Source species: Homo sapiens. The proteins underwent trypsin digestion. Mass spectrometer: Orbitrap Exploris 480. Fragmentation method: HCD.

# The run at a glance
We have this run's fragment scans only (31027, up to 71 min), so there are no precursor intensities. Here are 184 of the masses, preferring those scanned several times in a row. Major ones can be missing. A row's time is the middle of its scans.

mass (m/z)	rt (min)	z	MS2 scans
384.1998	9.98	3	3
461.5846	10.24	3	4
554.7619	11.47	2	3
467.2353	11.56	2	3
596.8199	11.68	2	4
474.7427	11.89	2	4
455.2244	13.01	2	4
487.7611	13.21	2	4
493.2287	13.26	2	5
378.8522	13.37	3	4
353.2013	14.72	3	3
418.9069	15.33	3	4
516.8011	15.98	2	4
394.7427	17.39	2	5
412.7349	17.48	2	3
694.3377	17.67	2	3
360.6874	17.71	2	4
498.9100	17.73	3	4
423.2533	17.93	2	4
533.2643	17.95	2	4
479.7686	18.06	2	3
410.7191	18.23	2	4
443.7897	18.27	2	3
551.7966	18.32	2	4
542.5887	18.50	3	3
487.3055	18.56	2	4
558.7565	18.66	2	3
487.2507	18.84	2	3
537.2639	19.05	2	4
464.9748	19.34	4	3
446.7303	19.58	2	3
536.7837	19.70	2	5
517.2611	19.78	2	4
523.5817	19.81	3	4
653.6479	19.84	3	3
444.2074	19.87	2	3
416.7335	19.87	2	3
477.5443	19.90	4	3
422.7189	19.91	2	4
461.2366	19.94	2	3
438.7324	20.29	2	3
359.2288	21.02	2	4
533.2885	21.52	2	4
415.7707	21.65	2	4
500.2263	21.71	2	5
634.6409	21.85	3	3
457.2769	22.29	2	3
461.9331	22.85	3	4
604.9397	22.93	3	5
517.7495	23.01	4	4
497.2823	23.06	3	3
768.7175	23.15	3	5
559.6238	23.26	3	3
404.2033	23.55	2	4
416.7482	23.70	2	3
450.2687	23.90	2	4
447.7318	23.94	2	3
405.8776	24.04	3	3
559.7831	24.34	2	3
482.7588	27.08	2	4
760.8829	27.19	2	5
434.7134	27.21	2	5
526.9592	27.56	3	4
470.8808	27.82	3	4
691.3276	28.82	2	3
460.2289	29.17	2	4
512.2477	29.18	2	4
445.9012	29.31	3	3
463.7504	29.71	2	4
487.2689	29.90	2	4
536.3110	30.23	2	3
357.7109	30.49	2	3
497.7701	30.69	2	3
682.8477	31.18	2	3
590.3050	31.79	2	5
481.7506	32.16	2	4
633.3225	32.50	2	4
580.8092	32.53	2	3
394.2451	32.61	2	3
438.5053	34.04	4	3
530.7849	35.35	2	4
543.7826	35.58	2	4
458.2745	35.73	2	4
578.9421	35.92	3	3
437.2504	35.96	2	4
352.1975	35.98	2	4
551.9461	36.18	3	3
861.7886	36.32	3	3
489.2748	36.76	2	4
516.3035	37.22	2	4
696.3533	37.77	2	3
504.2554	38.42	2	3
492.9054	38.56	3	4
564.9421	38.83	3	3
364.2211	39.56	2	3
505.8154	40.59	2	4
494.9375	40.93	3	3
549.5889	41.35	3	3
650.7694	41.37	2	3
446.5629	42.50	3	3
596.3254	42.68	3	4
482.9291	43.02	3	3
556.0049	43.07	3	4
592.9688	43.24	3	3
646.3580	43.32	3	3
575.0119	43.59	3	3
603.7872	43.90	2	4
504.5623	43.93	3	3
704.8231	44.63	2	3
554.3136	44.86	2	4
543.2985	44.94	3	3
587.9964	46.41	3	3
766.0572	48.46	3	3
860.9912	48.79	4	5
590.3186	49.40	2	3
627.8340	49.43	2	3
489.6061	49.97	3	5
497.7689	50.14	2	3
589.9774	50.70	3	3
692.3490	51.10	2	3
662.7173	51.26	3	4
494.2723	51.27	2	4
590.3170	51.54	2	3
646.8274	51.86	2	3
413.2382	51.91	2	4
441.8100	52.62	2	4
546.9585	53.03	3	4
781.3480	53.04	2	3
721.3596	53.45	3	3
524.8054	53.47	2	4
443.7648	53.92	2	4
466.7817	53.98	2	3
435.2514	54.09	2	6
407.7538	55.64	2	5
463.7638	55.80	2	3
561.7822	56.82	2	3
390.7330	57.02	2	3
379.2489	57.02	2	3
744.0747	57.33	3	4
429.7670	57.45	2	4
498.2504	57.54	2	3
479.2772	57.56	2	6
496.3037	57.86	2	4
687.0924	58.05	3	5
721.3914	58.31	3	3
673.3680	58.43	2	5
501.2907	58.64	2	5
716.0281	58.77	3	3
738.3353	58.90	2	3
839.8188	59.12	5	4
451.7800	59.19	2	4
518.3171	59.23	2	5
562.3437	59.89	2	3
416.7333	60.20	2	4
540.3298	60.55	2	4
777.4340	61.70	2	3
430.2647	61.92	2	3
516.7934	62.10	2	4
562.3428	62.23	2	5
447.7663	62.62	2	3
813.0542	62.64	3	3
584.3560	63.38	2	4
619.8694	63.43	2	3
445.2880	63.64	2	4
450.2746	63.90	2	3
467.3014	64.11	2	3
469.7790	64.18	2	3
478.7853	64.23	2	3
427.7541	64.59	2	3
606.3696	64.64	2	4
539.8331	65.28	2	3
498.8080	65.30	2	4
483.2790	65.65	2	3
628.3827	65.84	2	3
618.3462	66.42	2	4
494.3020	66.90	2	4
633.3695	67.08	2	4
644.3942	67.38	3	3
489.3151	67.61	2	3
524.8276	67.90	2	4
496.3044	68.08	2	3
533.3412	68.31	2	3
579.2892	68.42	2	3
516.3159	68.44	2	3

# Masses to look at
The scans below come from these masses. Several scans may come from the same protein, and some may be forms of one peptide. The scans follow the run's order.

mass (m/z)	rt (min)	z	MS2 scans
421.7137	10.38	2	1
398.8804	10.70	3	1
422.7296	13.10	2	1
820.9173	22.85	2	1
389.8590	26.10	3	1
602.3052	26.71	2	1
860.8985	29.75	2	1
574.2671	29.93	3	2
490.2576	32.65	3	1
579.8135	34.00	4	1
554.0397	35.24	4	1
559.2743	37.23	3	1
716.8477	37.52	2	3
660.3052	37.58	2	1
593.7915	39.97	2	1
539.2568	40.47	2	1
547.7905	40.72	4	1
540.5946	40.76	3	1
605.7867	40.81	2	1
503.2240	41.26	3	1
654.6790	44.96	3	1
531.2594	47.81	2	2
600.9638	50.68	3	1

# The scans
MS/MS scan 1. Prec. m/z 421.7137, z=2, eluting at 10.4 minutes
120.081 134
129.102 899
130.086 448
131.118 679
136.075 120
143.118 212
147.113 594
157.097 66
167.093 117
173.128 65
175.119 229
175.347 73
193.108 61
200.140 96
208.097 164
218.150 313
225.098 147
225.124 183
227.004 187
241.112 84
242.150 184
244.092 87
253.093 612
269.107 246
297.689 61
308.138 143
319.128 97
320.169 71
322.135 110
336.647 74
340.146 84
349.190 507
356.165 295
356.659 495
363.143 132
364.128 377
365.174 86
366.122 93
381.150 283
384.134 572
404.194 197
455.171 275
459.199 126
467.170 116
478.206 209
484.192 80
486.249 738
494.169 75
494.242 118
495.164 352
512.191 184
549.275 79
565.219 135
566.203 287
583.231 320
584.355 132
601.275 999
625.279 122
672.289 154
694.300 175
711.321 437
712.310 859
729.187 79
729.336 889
What each peak is: 147.11 is y1 | 218.15 is y2 | 349.19 is y3 | 486.25 is y4 | 601.28 is y5 | 729.34 is y6 | 365.17 is y6(2+) | 242.15 is b2 | 494.24 is b4 | 625.28 is b5 | 129.10 is y1-H2O | 130.09 is y1-NH3 | 200.14 is y2-H2O | 711.32 is y6-H2O | 712.31 is y6-NH3 | 356.17 is y6-H2O(2+) | 356.66 is y6-NH3(2+) | 225.12 is b2-NH3 | 340.15 is b3-NH3 | 225.10 is int. DH-CO | 241.11 is int. HM-CO | 244.09 is int. QD | 253.09 is int. DH | 269.11 is int. HM | 381.15 is int. QDH | 384.13 is int. DHM | 455.17 is int. DHMA | 512.19 is int. QDHM
Proposed peptide: IQDHMAK, 0.99
Protein: Histone acetyltransferase KAT6A (KAT6A, Q92794)

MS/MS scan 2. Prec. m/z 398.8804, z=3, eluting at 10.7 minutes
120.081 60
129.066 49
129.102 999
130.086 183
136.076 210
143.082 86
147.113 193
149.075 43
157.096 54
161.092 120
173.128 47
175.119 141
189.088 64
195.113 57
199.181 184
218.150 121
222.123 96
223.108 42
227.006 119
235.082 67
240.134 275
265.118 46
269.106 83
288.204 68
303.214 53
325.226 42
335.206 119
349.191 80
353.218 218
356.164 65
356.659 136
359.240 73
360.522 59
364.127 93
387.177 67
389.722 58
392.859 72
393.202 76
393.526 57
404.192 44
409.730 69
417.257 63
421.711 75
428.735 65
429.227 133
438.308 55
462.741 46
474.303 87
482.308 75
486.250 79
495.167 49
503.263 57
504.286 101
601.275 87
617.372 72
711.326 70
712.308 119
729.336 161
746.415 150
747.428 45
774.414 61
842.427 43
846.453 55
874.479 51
Compared with scan 1, the neutral mass is about 352.21 Da heavier. Recurring here: scan 1's y1, y2, y3, y4, y5 and y6. Shifted by that mass: that scan's b4 to 846.45 (b7 here).
What each peak is: 147.11 is y1 | 218.15 is y2 | 349.19 is y3 | 486.25 is y4 | 601.28 is y5 | 729.34 is y6 | 842.43 is y7 | 421.71 is y7(2+) | 240.13 is b2 | 353.22 is b3 | 846.45 is b7 | 129.10 is y1-H2O | 130.09 is y1-NH3 | 711.33 is y6-H2O | 712.31 is y6-NH3 | 356.16 is y6-H2O(2+) | 356.66 is y6-NH3(2+) | 222.12 is b2-H2O | 223.11 is b2-NH3 | 335.21 is b3-H2O | 325.23 is a3 | 393.20 is prec-NH3(3+)
Proposed peptide: [-18.0106]-EKLIQDHMAK, 0.75
Protein: Histone acetyltransferase KAT6A (KAT6A, Q92794), if the peptide is right

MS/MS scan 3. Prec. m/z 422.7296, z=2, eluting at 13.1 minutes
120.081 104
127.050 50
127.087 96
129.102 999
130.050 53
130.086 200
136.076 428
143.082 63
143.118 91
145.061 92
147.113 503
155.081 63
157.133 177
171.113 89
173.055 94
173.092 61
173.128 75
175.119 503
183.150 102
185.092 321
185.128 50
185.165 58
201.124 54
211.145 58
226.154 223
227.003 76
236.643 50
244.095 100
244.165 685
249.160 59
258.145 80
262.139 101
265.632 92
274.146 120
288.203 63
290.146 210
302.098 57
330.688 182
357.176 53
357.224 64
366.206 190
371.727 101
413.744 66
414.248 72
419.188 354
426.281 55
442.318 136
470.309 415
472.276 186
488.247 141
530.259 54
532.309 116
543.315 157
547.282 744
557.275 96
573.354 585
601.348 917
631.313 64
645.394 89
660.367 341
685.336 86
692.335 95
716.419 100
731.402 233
What each peak is: 175.12 is y1 | 290.15 is y2 | 419.19 is y3 | 547.28 is y4 | 274.15 is y4(2+) | 660.37 is y5 | 330.69 is y5(2+) | 731.40 is y6 | 366.21 is y6(2+) | 185.09 is b2 | 530.26 is y4-NH3 | 265.63 is y4-NH3(2+)
Proposed peptide: [+42.0106]-AALKEDR, 0.99
Protein: RNA polymerase II elongation factor ELL (ELL, P55199)

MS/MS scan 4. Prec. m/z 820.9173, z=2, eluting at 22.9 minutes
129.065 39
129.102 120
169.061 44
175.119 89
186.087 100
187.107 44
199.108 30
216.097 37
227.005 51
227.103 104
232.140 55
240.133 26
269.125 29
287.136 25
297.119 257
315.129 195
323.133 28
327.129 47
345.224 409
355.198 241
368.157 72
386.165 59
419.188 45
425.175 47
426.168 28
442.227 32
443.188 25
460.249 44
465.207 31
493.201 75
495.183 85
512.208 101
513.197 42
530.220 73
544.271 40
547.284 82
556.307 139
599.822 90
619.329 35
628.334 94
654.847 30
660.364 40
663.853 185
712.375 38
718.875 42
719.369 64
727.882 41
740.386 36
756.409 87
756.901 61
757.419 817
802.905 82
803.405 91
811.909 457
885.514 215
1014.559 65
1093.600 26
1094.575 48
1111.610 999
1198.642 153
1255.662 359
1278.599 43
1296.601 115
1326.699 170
What each peak is: 175.12 is y1 | 232.14 is y2 | 345.22 is y3 | 460.25 is y4 | 547.28 is y5 | 660.36 is y6 | 757.42 is y7 | 885.51 is y8 | 1014.56 is y9 | 1111.61 is y10 | 556.31 is y10(2+) | 1198.64 is y11 | 599.82 is y11(2+) | 1255.66 is y12 | 628.33 is y12(2+) | 1326.70 is y13 | 663.85 is y13(2+) | 727.88 is y14(2+) | 315.13 is b3 | 386.17 is b4 | 443.19 is b5 | 530.22 is b6 | 1296.60 is b13 | 740.39 is y7-NH3 | 1093.60 is y10-H2O | 1094.58 is y10-NH3 | 619.33 is y12-H2O(2+) | 654.85 is y13-H2O(2+) | 718.88 is y14-H2O(2+) | 719.37 is y14-NH3(2+) | 169.06 is b2-H2O | 297.12 is b3-H2O | 368.16 is b4-H2O | 425.18 is b5-H2O | 512.21 is b6-H2O | 513.20 is b6-NH3 | 1278.60 is b13-H2O | 287.14 is a3 | 811.91 is prec-H2O(2+) | 129.07 is int. AG | 186.09 is int. GQ | 199.11 is int. PE-CO | 216.10 is int. AGS | 227.10 is int. PE | 355.20 is int. PEK | 442.23 is int. SPEK
Proposed peptide: EGQAGSPEKPLSDLGR, 0.99
Protein: Histone acetyltransferase KAT6A (KAT6A, Q92794) (or a close relative)

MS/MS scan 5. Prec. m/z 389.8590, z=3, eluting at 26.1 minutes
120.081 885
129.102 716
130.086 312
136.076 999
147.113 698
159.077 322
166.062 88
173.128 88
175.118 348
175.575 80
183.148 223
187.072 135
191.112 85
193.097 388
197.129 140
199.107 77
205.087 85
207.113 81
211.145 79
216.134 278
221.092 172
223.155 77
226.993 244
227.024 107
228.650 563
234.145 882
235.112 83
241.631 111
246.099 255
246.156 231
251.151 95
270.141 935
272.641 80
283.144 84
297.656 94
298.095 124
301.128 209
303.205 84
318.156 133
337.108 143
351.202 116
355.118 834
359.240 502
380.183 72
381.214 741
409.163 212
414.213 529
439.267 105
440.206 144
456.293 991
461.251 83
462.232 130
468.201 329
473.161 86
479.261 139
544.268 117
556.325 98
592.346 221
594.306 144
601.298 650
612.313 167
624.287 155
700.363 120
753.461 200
What each peak is: 147.11 is y1 | 234.15 is y2 | 381.21 is y3 | 191.11 is y3(2+) | 544.27 is y4 | 272.64 is y4(2+) | 601.30 is y5 | 700.36 is y6 | 355.12 is b3 | 468.20 is b4 | 624.29 is b6 | 129.10 is y1-H2O | 130.09 is y1-NH3 | 216.13 is y2-H2O | 337.11 is b3-H2O | 440.21 is a4 | 193.10 is int. GY-CO | 221.09 is int. GY | 223.16 is int. HL-CO | 251.15 is int. HL | 298.10 is int. C[+57.0215]H | 120.08 is immonium F | 136.08 is immonium Y
Proposed peptide: GC[+57.0215]HLVGYFSK, 0.99
Protein: Histone acetyltransferase KAT6A (KAT6A, Q92794) (or a close relative)
Probable second peptide in the scan: LYHPTVPLAR [z=3] - 175.12 is y1 | 246.16 is y2 | 359.24 is y3 | 414.21 is b3 | 456.29 is y4 | 612.31 is b5 | 753.46 is y7

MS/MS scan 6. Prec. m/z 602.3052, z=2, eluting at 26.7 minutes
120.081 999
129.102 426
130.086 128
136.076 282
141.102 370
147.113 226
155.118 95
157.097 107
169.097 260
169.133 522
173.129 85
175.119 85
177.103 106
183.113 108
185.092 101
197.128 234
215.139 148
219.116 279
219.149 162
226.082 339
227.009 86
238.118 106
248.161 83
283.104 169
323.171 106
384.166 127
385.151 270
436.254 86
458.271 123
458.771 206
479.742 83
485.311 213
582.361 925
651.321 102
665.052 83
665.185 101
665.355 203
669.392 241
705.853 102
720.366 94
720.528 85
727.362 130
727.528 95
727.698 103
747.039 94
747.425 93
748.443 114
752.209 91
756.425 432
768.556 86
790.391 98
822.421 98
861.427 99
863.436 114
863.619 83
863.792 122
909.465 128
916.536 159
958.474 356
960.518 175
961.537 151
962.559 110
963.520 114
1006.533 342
What each peak is: 147.11 is y1 | 485.31 is y4 | 582.36 is y5 | 669.39 is y6 | 756.43 is y7 | 960.52 is y9 | 129.10 is y1-H2O | 130.09 is y1-NH3 | 226.08 is b2-H2O | 283.10 is b3-H2O | 323.17 is int. PPQ | 436.25 is int. PPQI | 120.08 is immonium F
Proposed peptide: ENGFSSPPQIK, 0.99
Protein: DNA topoisomerase 1 (TOP1, P11387)

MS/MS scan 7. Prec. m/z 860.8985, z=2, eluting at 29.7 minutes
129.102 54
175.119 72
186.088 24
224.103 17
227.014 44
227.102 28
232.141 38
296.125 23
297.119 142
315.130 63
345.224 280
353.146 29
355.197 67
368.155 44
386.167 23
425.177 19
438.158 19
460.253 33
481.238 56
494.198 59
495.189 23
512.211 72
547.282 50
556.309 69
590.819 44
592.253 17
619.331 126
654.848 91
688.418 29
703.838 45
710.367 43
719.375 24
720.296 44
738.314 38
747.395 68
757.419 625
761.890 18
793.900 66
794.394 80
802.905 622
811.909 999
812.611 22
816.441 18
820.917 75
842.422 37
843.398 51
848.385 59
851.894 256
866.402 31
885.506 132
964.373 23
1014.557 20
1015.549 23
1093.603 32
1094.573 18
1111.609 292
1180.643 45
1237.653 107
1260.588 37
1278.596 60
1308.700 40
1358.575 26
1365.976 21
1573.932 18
Compared with scan 4, the neutral mass is about 79.96 Da heavier. Recurring here: scan 4's y3, y4, y5, y7, y8, y9, y10 and y10(2+). Moved by the same mass, divided by the ion's charge: scan 4's y11 to 1278.60, y13(2+) to 703.84.
What each peak is: 175.12 is y1 | 232.14 is y2 | 345.22 is y3 | 460.25 is y4 | 547.28 is y5 | 757.42 is y7 | 885.51 is y8 | 1014.56 is y9 | 1111.61 is y10 | 556.31 is y10(2+) | 1278.60 is y11 | 703.84 is y13(2+) | 315.13 is b3 | 386.17 is b4 | 964.37 is b9 | 1093.60 is y10-H2O | 1094.57 is y10-NH3 | 1180.64 is y11-H3PO4 | 1260.59 is y11-H2O | 590.82 is y11-H3PO4(2+) | 1237.65 is y12-H3PO4 | 619.33 is y12-H3PO4(2+) | 1308.70 is y13-H3PO4 | 654.85 is y13-H3PO4(2+) | 747.40 is y15-H3PO4(2+) | 297.12 is b3-H2O | 368.16 is b4-H2O | 425.18 is b5-H2O | 512.21 is b6-H3PO4 | 866.40 is b9-H3PO4 | 811.91 is prec-H3PO4(2+) | 851.89 is prec-H2O(2+) | 186.09 is int. GQ | 227.10 is int. PE | 355.20 is int. PEK
Proposed peptide: EGQAGS[+79.9663]PEKPLSDLGR, 0.99
Protein: Histone acetyltransferase KAT6A (KAT6A, Q92794) (or a close relative)

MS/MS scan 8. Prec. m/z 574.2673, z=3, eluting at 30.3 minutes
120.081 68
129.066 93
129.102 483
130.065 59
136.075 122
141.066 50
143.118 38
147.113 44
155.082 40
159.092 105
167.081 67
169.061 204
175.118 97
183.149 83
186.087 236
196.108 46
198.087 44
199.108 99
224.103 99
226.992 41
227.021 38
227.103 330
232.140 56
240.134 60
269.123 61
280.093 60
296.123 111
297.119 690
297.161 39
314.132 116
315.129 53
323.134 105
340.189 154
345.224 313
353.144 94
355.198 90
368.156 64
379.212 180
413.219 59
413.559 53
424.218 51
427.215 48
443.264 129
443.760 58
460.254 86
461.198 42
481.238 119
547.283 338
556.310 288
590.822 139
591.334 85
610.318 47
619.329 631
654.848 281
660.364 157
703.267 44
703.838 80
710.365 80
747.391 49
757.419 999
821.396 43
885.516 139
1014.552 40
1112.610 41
Same neutral mass as scan 7, in a different charge state. Shared peaks include that scan's y3, y4, y5, y7, y8, y9, y10(2+) and y13(2+).
What each peak is: 175.12 is y1 | 232.14 is y2 | 345.22 is y3 | 460.25 is y4 | 547.28 is y5 | 660.36 is y6 | 757.42 is y7 | 379.21 is y7(2+) | 885.52 is y8 | 443.26 is y8(2+) | 1014.55 is y9 | 556.31 is y10(2+) | 703.84 is y13(2+) | 315.13 is b3 | 590.82 is y11-H3PO4(2+) | 619.33 is y12-H3PO4(2+) | 654.85 is y13-H3PO4(2+) | 747.39 is y15-H3PO4(2+) | 169.06 is b2-H2O | 297.12 is b3-H2O | 368.16 is b4-H2O | 129.07 is int. AG | 186.09 is int. GQ | 199.11 is int. PE-CO | 227.10 is int. PE | 355.20 is int. PEK
Proposed peptide: EGQAGS[+79.9663]PEKPLSDLGR, 0.99
Protein: Histone acetyltransferase KAT6A (KAT6A, Q92794) (or a close relative)

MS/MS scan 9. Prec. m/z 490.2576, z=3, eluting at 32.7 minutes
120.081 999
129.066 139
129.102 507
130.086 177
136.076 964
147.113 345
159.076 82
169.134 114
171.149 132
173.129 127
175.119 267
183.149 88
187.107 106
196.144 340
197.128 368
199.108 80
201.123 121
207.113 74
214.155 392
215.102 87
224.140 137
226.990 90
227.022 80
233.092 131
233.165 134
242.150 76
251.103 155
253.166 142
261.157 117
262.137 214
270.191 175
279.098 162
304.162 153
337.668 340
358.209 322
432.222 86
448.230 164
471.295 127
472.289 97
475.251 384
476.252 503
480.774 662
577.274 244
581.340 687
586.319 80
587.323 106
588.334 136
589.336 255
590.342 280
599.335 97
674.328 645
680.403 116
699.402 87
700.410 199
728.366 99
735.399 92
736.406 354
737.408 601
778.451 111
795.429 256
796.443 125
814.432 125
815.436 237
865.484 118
What each peak is: 175.12 is y1 | 448.23 is y3 | 577.27 is y4 | 674.33 is y5 | 337.67 is y5(2+) | 270.19 is b2 | 581.34 is b5 | 680.40 is b6 | 795.43 is b7 | 253.17 is b2-NH3
Proposed peptide: LRPVDVDPEC[+57.0215]LR, 0.99
Protein: Histone acetyltransferase KAT6A (KAT6A, Q92794)

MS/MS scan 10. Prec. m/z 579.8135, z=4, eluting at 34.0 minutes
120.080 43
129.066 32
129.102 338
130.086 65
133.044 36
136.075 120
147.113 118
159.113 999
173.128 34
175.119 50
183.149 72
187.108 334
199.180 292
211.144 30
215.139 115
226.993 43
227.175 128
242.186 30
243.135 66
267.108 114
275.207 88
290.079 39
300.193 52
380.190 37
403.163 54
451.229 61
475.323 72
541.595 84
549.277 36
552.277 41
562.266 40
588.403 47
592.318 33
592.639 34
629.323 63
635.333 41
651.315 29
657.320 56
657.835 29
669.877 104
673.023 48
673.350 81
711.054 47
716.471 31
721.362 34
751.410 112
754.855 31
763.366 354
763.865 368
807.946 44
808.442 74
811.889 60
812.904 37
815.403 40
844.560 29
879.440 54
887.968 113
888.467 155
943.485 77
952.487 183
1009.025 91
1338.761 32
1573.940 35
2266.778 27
What each peak is: 147.11 is y1 | 275.21 is y2 | 475.32 is y4 | 159.11 is y4(3+) | 588.40 is y5 | 716.47 is y6 | 844.56 is y7 | 1338.76 is y11 | 669.88 is y11(2+) | 751.41 is y12(2+) | 807.95 is y13(2+) | 887.97 is y14(2+) | 592.32 is y14(3+) | 952.49 is y15(2+) | 635.33 is y15(3+) | 1009.03 is y16(2+) | 673.02 is y16(3+) | 187.11 is b2 | 300.19 is b3 | 129.10 is y1-H2O | 130.09 is y1-NH3 | 943.49 is y15-H2O(2+) | 549.28 is b9-H2O(2+) | 199.18 is int. IL-CO | 215.14 is int. LE-CO | 227.18 is int. IL | 242.19 is int. IK | 243.14 is int. LE | 290.08 is int. EC[+57.0215] | 403.16 is int. LEC[+57.0215] | 133.04 is immonium C(cam) | 136.08 is immonium Y | 808.44 is y13(2+)+i | 888.47 is y14(2+)+i
Proposed peptide: SVILEC[+57.0215]LYHQNDKQISIKK, 0.99
Protein: Histone acetyltransferase KAT6A (KAT6A, Q92794)

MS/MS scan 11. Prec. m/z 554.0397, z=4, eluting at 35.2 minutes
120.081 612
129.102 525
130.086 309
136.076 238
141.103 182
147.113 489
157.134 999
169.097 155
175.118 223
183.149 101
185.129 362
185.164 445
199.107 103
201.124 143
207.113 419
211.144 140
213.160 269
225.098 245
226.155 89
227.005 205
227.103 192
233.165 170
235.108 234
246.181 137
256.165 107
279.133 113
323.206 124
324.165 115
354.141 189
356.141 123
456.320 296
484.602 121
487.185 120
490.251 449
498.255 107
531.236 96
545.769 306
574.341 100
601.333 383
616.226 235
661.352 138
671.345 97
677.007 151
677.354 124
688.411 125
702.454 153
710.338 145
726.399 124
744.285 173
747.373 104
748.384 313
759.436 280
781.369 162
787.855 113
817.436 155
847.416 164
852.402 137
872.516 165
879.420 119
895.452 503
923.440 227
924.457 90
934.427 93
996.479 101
What each peak is: 147.11 is y1 | 246.18 is y2 | 456.32 is y4 | 702.45 is y6 | 726.40 is y13(2+) | 484.60 is y13(3+) | 677.01 is y18(3+) | 185.13 is b2 | 531.24 is b10(2+) | 879.42 is b16(2+) | 129.10 is y1-H2O | 130.09 is y1-NH3 | 157.13 is a2 | 354.14 is int. SHE | 120.08 is immonium F
Proposed peptide: AISHEHSPSDLEAHFVPLVK, 0.90
Protein: Serine/threonine-protein phosphatase 2A 65 kDa regulatory subunit A alpha isoform (PPP2R1A, P30153)

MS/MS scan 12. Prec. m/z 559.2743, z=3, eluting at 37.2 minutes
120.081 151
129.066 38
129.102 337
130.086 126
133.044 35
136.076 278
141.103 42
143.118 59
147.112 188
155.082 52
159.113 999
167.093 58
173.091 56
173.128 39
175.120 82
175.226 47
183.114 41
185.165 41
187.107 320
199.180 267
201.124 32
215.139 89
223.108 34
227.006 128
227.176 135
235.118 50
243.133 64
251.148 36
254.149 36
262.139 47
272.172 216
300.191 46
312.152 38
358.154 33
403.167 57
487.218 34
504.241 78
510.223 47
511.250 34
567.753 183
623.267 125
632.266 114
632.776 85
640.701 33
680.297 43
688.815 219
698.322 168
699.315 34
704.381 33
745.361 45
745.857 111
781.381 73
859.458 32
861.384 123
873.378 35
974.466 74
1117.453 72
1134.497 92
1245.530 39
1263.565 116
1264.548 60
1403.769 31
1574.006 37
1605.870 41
Relative to scan 10, the neutral mass is about 640.42 Da lighter. Shared peaks include that scan's b2, b3 and y1. Moved by the same mass, divided by the ion's charge: scan 10's y11 to 698.32 (y5 here), y14(2+) to 567.75 (y8(2+) here), y16(2+) to 688.82 (y10(2+) here).
What each peak is: 147.11 is y1 | 262.14 is y2 | 504.24 is y4 | 698.32 is y5 | 861.38 is y6 | 974.47 is y7 | 1134.50 is y8 | 567.75 is y8(2+) | 688.82 is y10(2+) | 745.36 is y11(2+) | 187.11 is b2 | 300.19 is b3 | 129.10 is y1-H2O | 130.09 is y1-NH3 | 487.22 is y4-NH3 | 1245.53 is y9-H2O | 623.27 is y9-H2O(2+) | 680.30 is y10-NH3(2+) | 159.11 is a2 | 199.18 is int. IL-CO | 215.14 is int. LE-CO | 227.18 is int. IL | 243.13 is int. LE | 133.04 is immonium C(cam) | 136.08 is immonium Y
Proposed peptide: SVILEC[+57.0215]LYH[+57.0215]QNDK, 0.90
Protein: Histone acetyltransferase KAT6A (KAT6A, Q92794)

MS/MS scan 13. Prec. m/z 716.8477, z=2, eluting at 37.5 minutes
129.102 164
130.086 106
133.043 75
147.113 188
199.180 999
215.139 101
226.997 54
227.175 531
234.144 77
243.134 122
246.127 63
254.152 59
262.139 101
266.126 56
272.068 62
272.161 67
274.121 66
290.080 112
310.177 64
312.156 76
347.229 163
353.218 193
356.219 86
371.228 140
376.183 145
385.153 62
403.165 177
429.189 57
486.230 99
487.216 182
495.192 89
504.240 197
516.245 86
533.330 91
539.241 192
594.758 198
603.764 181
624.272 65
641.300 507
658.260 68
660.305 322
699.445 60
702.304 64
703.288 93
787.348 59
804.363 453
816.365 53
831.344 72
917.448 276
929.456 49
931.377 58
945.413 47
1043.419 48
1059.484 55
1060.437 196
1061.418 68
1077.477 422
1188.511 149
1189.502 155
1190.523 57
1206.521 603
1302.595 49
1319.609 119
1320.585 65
Compared with scan 12, this peptide measures about 243.12 Da lighter. Recurring here: that scan's y1, y2 and y4.
What each peak is: 147.11 is y1 | 262.14 is y2 | 376.18 is y3 | 504.24 is y4 | 641.30 is y5 | 804.36 is y6 | 917.45 is y7 | 1077.48 is y8 | 539.24 is y8(2+) | 1206.52 is y9 | 603.76 is y9(2+) | 1319.61 is y10 | 660.31 is y10(2+) | 227.18 is b2 | 356.22 is b3 | 516.25 is b4 | 929.46 is b7 | 129.10 is y1-H2O | 130.09 is y1-NH3 | 486.23 is y4-H2O | 487.22 is y4-NH3 | 624.27 is y5-NH3 | 1188.51 is y9-H2O | 1189.50 is y9-NH3 | 594.76 is y9-H2O(2+) | 199.18 is a2 | 215.14 is int. LE-CO | 243.13 is int. LE | 246.13 is int. C[+57.0215]L-CO | 266.13 is int. HQ | 272.07 is int. EC[+57.0215]-H2O | 274.12 is int. C[+57.0215]L | 290.08 is int. EC[+57.0215] | 385.15 is int. LEC[+57.0215]-H2O | 403.17 is int. LEC[+57.0215] | 429.19 is int. YHQ | 495.19 is int. HQND | 133.04 is immonium C(cam)
Proposed peptide: ILEC[+57.0215]LYHQNDK, 0.99
Protein: Histone acetyltransferase KAT6A (KAT6A, Q92794)

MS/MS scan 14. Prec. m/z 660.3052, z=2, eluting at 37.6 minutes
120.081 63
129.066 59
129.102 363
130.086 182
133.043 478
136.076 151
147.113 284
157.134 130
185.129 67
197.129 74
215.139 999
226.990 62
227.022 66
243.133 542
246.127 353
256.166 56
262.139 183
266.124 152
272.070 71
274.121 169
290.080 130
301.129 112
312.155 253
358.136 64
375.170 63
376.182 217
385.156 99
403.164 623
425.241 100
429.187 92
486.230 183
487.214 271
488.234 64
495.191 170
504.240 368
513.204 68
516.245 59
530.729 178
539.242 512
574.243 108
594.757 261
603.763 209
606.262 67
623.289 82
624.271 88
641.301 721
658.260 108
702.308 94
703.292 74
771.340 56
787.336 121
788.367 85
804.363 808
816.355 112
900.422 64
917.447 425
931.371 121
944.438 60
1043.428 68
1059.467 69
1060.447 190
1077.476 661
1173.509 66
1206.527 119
Against scan 13, the neutral mass is about 113.09 Da lighter. Recurring here: scan 13's y4, y5, y6, y7, y8, y8(2+), y9 and y9(2+). Moved by the same mass: scan 13's b3 to 243.13 (b2 here), b4 to 403.16 (b3 here).
What each peak is: 147.11 is y1 | 262.14 is y2 | 376.18 is y3 | 504.24 is y4 | 641.30 is y5 | 804.36 is y6 | 917.45 is y7 | 1077.48 is y8 | 539.24 is y8(2+) | 1206.53 is y9 | 603.76 is y9(2+) | 243.13 is b2 | 403.16 is b3 | 516.25 is b4 | 129.10 is y1-H2O | 130.09 is y1-NH3 | 486.23 is y4-H2O | 487.21 is y4-NH3 | 623.29 is y5-H2O | 624.27 is y5-NH3 | 787.34 is y6-NH3 | 900.42 is y7-NH3 | 1059.47 is y8-H2O | 1060.45 is y8-NH3 | 530.73 is y8-NH3(2+) | 594.76 is y9-H2O(2+) | 385.16 is b3-H2O | 215.14 is a2 | 375.17 is a3 | 246.13 is int. C[+57.0215]L-CO | 266.12 is int. HQ | 272.07 is int. EC[+57.0215]-H2O | 274.12 is int. C[+57.0215]L | 290.08 is int. EC[+57.0215] | 301.13 is int. YH | 358.14 is int. QND | 429.19 is int. YHQ | 495.19 is int. HQND | 574.24 is int. C[+57.0215]LYH | 133.04 is immonium C(cam) | 136.08 is immonium Y
Proposed peptide: LEC[+57.0215]LYHQNDK, 0.99
Protein: Histone acetyltransferase KAT6A (KAT6A, Q92794)

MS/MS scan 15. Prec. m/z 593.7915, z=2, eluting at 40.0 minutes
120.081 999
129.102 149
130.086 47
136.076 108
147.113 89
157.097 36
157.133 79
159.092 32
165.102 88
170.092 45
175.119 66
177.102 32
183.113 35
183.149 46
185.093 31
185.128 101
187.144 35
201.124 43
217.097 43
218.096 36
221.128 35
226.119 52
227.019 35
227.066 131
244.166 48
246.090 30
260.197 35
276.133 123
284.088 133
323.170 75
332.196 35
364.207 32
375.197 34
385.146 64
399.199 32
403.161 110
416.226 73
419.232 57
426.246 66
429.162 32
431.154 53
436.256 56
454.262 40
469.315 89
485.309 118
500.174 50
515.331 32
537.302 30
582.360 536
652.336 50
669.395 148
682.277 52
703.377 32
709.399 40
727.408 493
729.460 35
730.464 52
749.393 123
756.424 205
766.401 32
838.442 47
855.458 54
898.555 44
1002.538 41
Against scan 6, this peptide measures about 17.03 Da lighter. Shared peaks include scan 6's y1, y4, y5, y6 and y7.
What each peak is: 147.11 is y1 | 260.20 is y2 | 485.31 is y4 | 582.36 is y5 | 669.40 is y6 | 756.42 is y7 | 227.07 is b2 | 284.09 is b3 | 431.15 is b4 | 129.10 is y1-H2O | 130.09 is y1-NH3 | 500.17 is b5-H2O | 403.16 is a4 | 157.10 is int. SP-CO | 185.09 is int. SP | 226.12 is int. PQ | 323.17 is int. PPQ | 436.26 is int. PPQI | 120.08 is immonium F
Proposed peptide: EN[-17.0265]GFSSPPQIK, 0.75
Protein: DNA topoisomerase 1 (TOP1, P11387), if the peptide is right

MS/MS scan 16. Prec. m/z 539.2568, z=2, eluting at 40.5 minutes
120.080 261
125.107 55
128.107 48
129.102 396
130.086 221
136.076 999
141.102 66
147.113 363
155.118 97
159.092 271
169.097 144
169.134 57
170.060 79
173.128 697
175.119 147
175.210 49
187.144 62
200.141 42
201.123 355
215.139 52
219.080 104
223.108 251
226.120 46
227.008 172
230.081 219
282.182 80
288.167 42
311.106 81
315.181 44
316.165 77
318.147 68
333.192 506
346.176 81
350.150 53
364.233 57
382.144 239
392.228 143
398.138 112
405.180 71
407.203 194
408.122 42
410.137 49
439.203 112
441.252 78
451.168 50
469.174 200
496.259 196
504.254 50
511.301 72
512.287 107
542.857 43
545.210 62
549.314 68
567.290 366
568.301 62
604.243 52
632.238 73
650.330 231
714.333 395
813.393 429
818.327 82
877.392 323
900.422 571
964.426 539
What each peak is: 147.11 is y1 | 333.19 is y2 | 496.26 is y3 | 567.29 is y4 | 714.33 is y5 | 877.39 is y6 | 439.20 is y6(2+) | 964.43 is y7 | 201.12 is b2 | 129.10 is y1-H2O | 130.09 is y1-NH3 | 315.18 is y2-H2O | 316.17 is y2-NH3 | 650.33 is y5-CH4SO | 813.39 is y6-CH4SO | 407.20 is y6-CH4SO(2+) | 900.42 is y7-CH4SO | 346.18 is b3-H2O | 173.13 is a2 | 219.08 is int. M[+15.9949]A | 311.11 is int. YM[+15.9949] | 350.15 is int. YW | 382.14 is int. YM[+15.9949]A | 398.14 is int. SYM[+15.9949] | 469.17 is int. SYM[+15.9949]A | 545.21 is int. YM[+15.9949]AY | 136.08 is immonium Y | 159.09 is immonium W
Proposed peptide: LSYM[+15.9949]AYWK, 0.99
Protein: Histone acetyltransferase KAT6A (KAT6A, Q92794)

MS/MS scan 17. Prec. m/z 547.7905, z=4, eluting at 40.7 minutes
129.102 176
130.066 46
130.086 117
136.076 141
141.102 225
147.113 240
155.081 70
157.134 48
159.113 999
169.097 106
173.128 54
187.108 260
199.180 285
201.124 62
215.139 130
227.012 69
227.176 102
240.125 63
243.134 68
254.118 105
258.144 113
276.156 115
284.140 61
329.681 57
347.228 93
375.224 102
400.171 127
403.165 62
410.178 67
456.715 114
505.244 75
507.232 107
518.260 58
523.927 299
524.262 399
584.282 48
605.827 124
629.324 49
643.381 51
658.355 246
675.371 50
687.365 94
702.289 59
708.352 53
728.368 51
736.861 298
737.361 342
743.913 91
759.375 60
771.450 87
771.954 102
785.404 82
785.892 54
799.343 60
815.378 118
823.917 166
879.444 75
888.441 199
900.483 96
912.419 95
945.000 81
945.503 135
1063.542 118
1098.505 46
Compared with scan 10, the neutral mass is about 128.09 Da lighter. Shared peaks include that scan's b2 and y1. Moved by the same mass, divided by the ion's charge: scan 10's y4 to 347.23 (y3 here), y11(2+) to 605.83 (y10(2+) here), y12(2+) to 687.37 (y11(2+) here), y13(2+) to 743.91 (y12(2+) here), y14(2+) to 823.92 (y13(2+) here).
What each peak is: 147.11 is y1 | 347.23 is y3 | 605.83 is y10(2+) | 687.37 is y11(2+) | 743.91 is y12(2+) | 823.92 is y13(2+) | 888.44 is y14(2+) | 945.00 is y15(2+) | 187.11 is b2 | 129.10 is y1-H2O | 130.09 is y1-NH3 | 879.44 is y14-H2O(2+) | 169.10 is b2-H2O | 159.11 is a2 | 403.17 is int. LEC[+57.0215] | 136.08 is immonium Y | 945.50 is y15(2+)+i
Proposed peptide: SVILEC[+57.0215]LYHQNDKQISIK, 0.99
Protein: Histone acetyltransferase KAT6A (KAT6A, Q92794)
Probable second peptide in the scan: APGSAGHYELPWVEK [z=3] - 276.16 is y2 | 375.22 is y3 | 658.36 is y5 | 900.48 is y7 | 1063.54 is y8

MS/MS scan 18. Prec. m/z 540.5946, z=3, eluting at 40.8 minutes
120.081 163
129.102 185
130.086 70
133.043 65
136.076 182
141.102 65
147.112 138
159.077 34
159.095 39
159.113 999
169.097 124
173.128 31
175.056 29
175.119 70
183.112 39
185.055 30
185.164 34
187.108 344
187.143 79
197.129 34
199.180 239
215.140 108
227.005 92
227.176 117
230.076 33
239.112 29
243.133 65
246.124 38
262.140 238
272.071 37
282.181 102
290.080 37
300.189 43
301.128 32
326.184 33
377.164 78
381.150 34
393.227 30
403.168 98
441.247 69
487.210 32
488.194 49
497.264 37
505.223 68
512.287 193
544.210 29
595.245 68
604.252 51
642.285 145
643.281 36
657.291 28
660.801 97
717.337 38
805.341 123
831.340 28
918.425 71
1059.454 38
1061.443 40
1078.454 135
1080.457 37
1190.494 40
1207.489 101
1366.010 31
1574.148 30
Against scan 12, the neutral mass is about 56.04 Da lighter. Recurring here: scan 12's b2, b3, y1 and y2. Shifted by that mass, divided by the ion's charge: that scan's y5 to 642.29, y6 to 805.34, y7 to 918.43, y8 to 1078.45, y10(2+) to 660.80.
What each peak is: 147.11 is y1 | 262.14 is y2 | 377.16 is y3 | 505.22 is y4 | 642.29 is y5 | 805.34 is y6 | 403.17 is y6(2+) | 918.43 is y7 | 1078.45 is y8 | 1207.49 is y9 | 604.25 is y9(2+) | 660.80 is y10(2+) | 717.34 is y11(2+) | 187.11 is b2 | 300.19 is b3 | 129.10 is y1-H2O | 130.09 is y1-NH3 | 487.21 is y4-H2O | 488.19 is y4-NH3 | 1061.44 is y8-NH3 | 595.25 is y9-H2O(2+) | 169.10 is b2-H2O | 282.18 is b3-H2O | 159.11 is a2 | 199.18 is int. IL-CO | 215.14 is int. LE-CO | 227.18 is int. IL | 243.13 is int. LE | 272.07 is int. EC[+57.0215]-H2O | 290.08 is int. EC[+57.0215] | 301.13 is int. YH | 381.15 is int. HQN[+0.9840] | 544.21 is int. YHQN[+0.9840] | 133.04 is immonium C(cam) | 136.08 is immonium Y
Proposed peptide: SVILEC[+57.0215]LYHQN[+0.9840]DK, 0.99
Protein: Histone acetyltransferase KAT6A (KAT6A, Q92794)

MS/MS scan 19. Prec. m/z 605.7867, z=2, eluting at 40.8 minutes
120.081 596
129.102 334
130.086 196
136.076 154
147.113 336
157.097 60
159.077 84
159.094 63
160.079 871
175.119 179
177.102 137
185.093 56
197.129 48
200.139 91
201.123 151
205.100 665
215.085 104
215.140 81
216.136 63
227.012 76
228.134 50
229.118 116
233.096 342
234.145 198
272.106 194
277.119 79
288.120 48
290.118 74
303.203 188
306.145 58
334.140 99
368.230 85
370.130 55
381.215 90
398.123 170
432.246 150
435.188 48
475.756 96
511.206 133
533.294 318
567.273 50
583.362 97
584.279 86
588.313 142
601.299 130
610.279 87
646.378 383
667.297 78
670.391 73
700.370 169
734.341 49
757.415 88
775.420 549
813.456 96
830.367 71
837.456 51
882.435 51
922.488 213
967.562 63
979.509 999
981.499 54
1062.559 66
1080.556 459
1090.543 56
Against scan 5, this peptide measures about 43.00 Da heavier. The peaks in common include that scan's y1, y2, y3, y5 and y6. Moved by the same mass: scan 5's b3 to 398.12, b4 to 511.21, b6 to 667.30.
What each peak is: 147.11 is y1 | 234.15 is y2 | 381.22 is y3 | 601.30 is y5 | 700.37 is y6 | 813.46 is y7 | 475.76 is y8(2+) | 398.12 is b3 | 511.21 is b4 | 610.28 is b5 | 667.30 is b6 | 830.37 is b7 | 129.10 is y1-H2O | 130.09 is y1-NH3 | 216.14 is y2-H2O | 584.28 is y5-NH3 | 370.13 is a3 | 120.08 is immonium F | 136.08 is immonium Y
Proposed peptide: [+43.0058]-GC[+57.0215]HLVGYFSK, 0.80
Protein: Histone acetyltransferase KAT6A (KAT6A, Q92794) (or a close relative), if the peptide is right

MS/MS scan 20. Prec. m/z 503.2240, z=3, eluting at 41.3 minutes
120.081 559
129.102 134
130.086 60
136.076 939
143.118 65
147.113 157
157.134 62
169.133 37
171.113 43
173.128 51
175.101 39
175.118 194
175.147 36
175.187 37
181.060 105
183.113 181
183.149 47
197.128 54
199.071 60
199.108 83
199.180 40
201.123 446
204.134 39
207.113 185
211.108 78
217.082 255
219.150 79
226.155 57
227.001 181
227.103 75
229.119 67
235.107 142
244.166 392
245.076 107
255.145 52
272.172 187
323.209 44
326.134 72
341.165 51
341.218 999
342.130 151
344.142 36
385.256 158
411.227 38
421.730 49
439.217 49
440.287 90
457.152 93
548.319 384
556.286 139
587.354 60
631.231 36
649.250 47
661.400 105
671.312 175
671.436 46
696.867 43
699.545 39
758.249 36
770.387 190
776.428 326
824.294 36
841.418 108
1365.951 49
What each peak is: 147.11 is y1 | 244.17 is y2 | 341.22 is y3 | 171.11 is y3(2+) | 440.29 is y4 | 587.35 is y5 | 245.08 is b2 | 342.13 is b3 | 758.25 is b7 | 129.10 is y1-H2O | 130.09 is y1-NH3 | 226.16 is y2-H2O | 323.21 is y3-H2O | 217.08 is a2 | 169.13 is int. VP-CO | 197.13 is int. VP | 199.11 is int. EP-CO | 227.10 is int. EP | 120.08 is immonium F | 136.08 is immonium Y
Proposed peptide: DEPEDDGYFVPPK, 0.99
Protein: DNA topoisomerase 1 (TOP1, P11387)

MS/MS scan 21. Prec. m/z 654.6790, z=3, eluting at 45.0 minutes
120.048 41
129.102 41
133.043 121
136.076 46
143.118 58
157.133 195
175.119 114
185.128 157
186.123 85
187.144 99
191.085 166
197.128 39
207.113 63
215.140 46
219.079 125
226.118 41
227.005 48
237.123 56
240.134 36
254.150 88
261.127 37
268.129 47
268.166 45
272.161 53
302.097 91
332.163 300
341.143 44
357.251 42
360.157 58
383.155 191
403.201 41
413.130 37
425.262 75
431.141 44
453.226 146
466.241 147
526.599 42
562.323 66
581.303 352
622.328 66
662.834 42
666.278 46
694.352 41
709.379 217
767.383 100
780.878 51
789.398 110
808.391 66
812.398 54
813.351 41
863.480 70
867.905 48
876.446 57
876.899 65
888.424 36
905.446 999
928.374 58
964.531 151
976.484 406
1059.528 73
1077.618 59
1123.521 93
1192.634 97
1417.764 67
What each peak is: 175.12 is y1 | 425.26 is y3 | 562.32 is y4 | 863.48 is y7 | 964.53 is y8 | 1077.62 is y9 | 1192.63 is y10 | 1417.76 is y12 | 709.38 is y12(2+) | 789.40 is y13(2+) | 215.14 is b2 | 272.16 is b3 | 780.88 is y13-NH3(2+) | 197.13 is b2-H2O | 254.15 is b3-H2O | 187.14 is a2 | 341.14 is int. PQD | 133.04 is immonium C(cam)
Proposed peptide: LTGIC[+57.0215]PQDITSTLHHLR, 0.99
Protein: Histone acetyltransferase KAT6A (KAT6A, Q92794)

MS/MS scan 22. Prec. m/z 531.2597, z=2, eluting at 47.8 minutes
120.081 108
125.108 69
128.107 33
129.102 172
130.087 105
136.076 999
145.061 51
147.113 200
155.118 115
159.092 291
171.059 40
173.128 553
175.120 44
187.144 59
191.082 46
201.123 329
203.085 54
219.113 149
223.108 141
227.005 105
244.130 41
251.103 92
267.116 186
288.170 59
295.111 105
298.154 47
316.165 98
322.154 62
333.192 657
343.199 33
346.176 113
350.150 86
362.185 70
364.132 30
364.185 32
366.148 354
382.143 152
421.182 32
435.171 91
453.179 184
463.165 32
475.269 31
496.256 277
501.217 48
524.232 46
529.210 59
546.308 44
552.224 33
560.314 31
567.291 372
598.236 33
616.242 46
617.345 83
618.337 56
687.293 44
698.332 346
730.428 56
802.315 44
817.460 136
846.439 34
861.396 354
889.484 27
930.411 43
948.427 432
Relative to scan 16, this peptide measures about 15.99 Da lighter. Shared peaks include that scan's b2, y1, y2, y3 and y4. Shifted by that mass: that scan's y5 to 698.33, y6 to 861.40, y7 to 948.43.
What each peak is: 147.11 is y1 | 333.19 is y2 | 496.26 is y3 | 567.29 is y4 | 698.33 is y5 | 861.40 is y6 | 948.43 is y7 | 201.12 is b2 | 364.19 is b3 | 129.10 is y1-H2O | 130.09 is y1-NH3 | 316.17 is y2-NH3 | 930.41 is y7-H2O | 346.18 is b3-H2O | 173.13 is a2 | 203.09 is int. MA | 223.11 is int. SY-CO | 251.10 is int. SY | 267.12 is int. YM-CO | 295.11 is int. YM | 322.15 is int. YW-CO | 350.15 is int. YW | 364.13 is int. SYM-H2O | 366.15 is int. YMA | 382.14 is int. SYM | 453.18 is int. SYMA | 529.21 is int. YMAY | 552.22 is int. MAYW | 136.08 is immonium Y | 159.09 is immonium W
Proposed peptide: LSYMAYWK, 0.99
Protein: Histone acetyltransferase KAT6A (KAT6A, Q92794)

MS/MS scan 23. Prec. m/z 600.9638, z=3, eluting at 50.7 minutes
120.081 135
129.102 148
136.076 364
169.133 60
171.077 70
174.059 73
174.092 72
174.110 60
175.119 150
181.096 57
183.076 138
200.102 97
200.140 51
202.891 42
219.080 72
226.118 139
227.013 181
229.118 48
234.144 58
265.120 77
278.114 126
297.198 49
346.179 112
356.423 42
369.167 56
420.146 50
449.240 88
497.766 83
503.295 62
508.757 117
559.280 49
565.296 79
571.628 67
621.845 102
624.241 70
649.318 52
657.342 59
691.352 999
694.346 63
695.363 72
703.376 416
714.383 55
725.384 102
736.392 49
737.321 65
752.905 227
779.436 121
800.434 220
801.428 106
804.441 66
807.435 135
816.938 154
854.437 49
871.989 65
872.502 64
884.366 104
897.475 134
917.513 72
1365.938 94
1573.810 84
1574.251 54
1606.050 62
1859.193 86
What each peak is: 175.12 is y1 | 691.35 is y5 | 346.18 is y5(2+) | 804.44 is y6 | 917.51 is y7 | 278.11 is b2 | 624.24 is b5 | 737.32 is b6 | 884.37 is b7 | 1573.81 is y13-CH4SO | 136.08 is immonium Y
Proposed peptide: YNVSC[+57.0215]IM[+15.9949]ILPQYQR, 0.99
Protein: Histone acetyltransferase KAT6A (KAT6A, Q92794)

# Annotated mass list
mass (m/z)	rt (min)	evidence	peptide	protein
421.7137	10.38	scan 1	IQDHMAK	KAT6A
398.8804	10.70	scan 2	[-18.0106]-EKLIQDHMAK (uncertain)	KAT6A, if the peptide is right
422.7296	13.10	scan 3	[+42.0106]-AALKEDR	ELL
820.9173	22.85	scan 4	EGQAGSPEKPLSDLGR	KAT6A (or a close relative)
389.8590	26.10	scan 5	GC[+57.0215]HLVGYFSK	KAT6A (or a close relative)
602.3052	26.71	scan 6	ENGFSSPPQIK	TOP1
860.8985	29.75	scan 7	EGQAGS[+79.9663]PEKPLSDLGR	KAT6A (or a close relative)
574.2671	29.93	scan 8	EGQAGS[+79.9663]PEKPLSDLGR	KAT6A (or a close relative)
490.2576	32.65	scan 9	LRPVDVDPEC[+57.0215]LR	KAT6A
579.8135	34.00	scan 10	SVILEC[+57.0215]LYHQNDKQISIKK	KAT6A
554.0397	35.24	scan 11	AISHEHSPSDLEAHFVPLVK	PPP2R1A
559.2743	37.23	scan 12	SVILEC[+57.0215]LYH[+57.0215]QNDK	KAT6A
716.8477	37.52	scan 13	ILEC[+57.0215]LYHQNDK	KAT6A
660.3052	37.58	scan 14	LEC[+57.0215]LYHQNDK	KAT6A
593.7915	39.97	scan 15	EN[-17.0265]GFSSPPQIK (uncertain)	TOP1, if the peptide is right
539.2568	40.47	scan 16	LSYM[+15.9949]AYWK	KAT6A
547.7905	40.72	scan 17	SVILEC[+57.0215]LYHQNDKQISIK	KAT6A
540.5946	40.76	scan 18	SVILEC[+57.0215]LYHQN[+0.9840]DK	KAT6A
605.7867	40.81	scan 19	[+43.0058]-GC[+57.0215]HLVGYFSK (uncertain)	KAT6A (or a close relative), if the peptide is right
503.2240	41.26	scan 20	DEPEDDGYFVPPK	TOP1
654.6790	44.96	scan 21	LTGIC[+57.0215]PQDITSTLHHLR	KAT6A
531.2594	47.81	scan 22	LSYMAYWK	KAT6A
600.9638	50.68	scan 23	YNVSC[+57.0215]IM[+15.9949]ILPQYQR	KAT6A

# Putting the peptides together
- Scans 1, 4, 5, 7, 8, 9, 10, 12, 13, 14, 16, 17, 18, 21, 22 and 23: 12 peptides of Histone acetyltransferase KAT6A (KAT6A, Q92794). These scans cover residues 625-634, 642-655, 673-715, 719-735, 753-759 and 764-775 of its 2004 residues. 2 of the peptides could also come from a close relative. Scans 2 and 19 may belong here too.
- Scans 6 and 20: 2 peptides of DNA topoisomerase 1 (TOP1, P11387). These scans cover residues 107-130 of its 765 residues. Scan 15 may belong here too.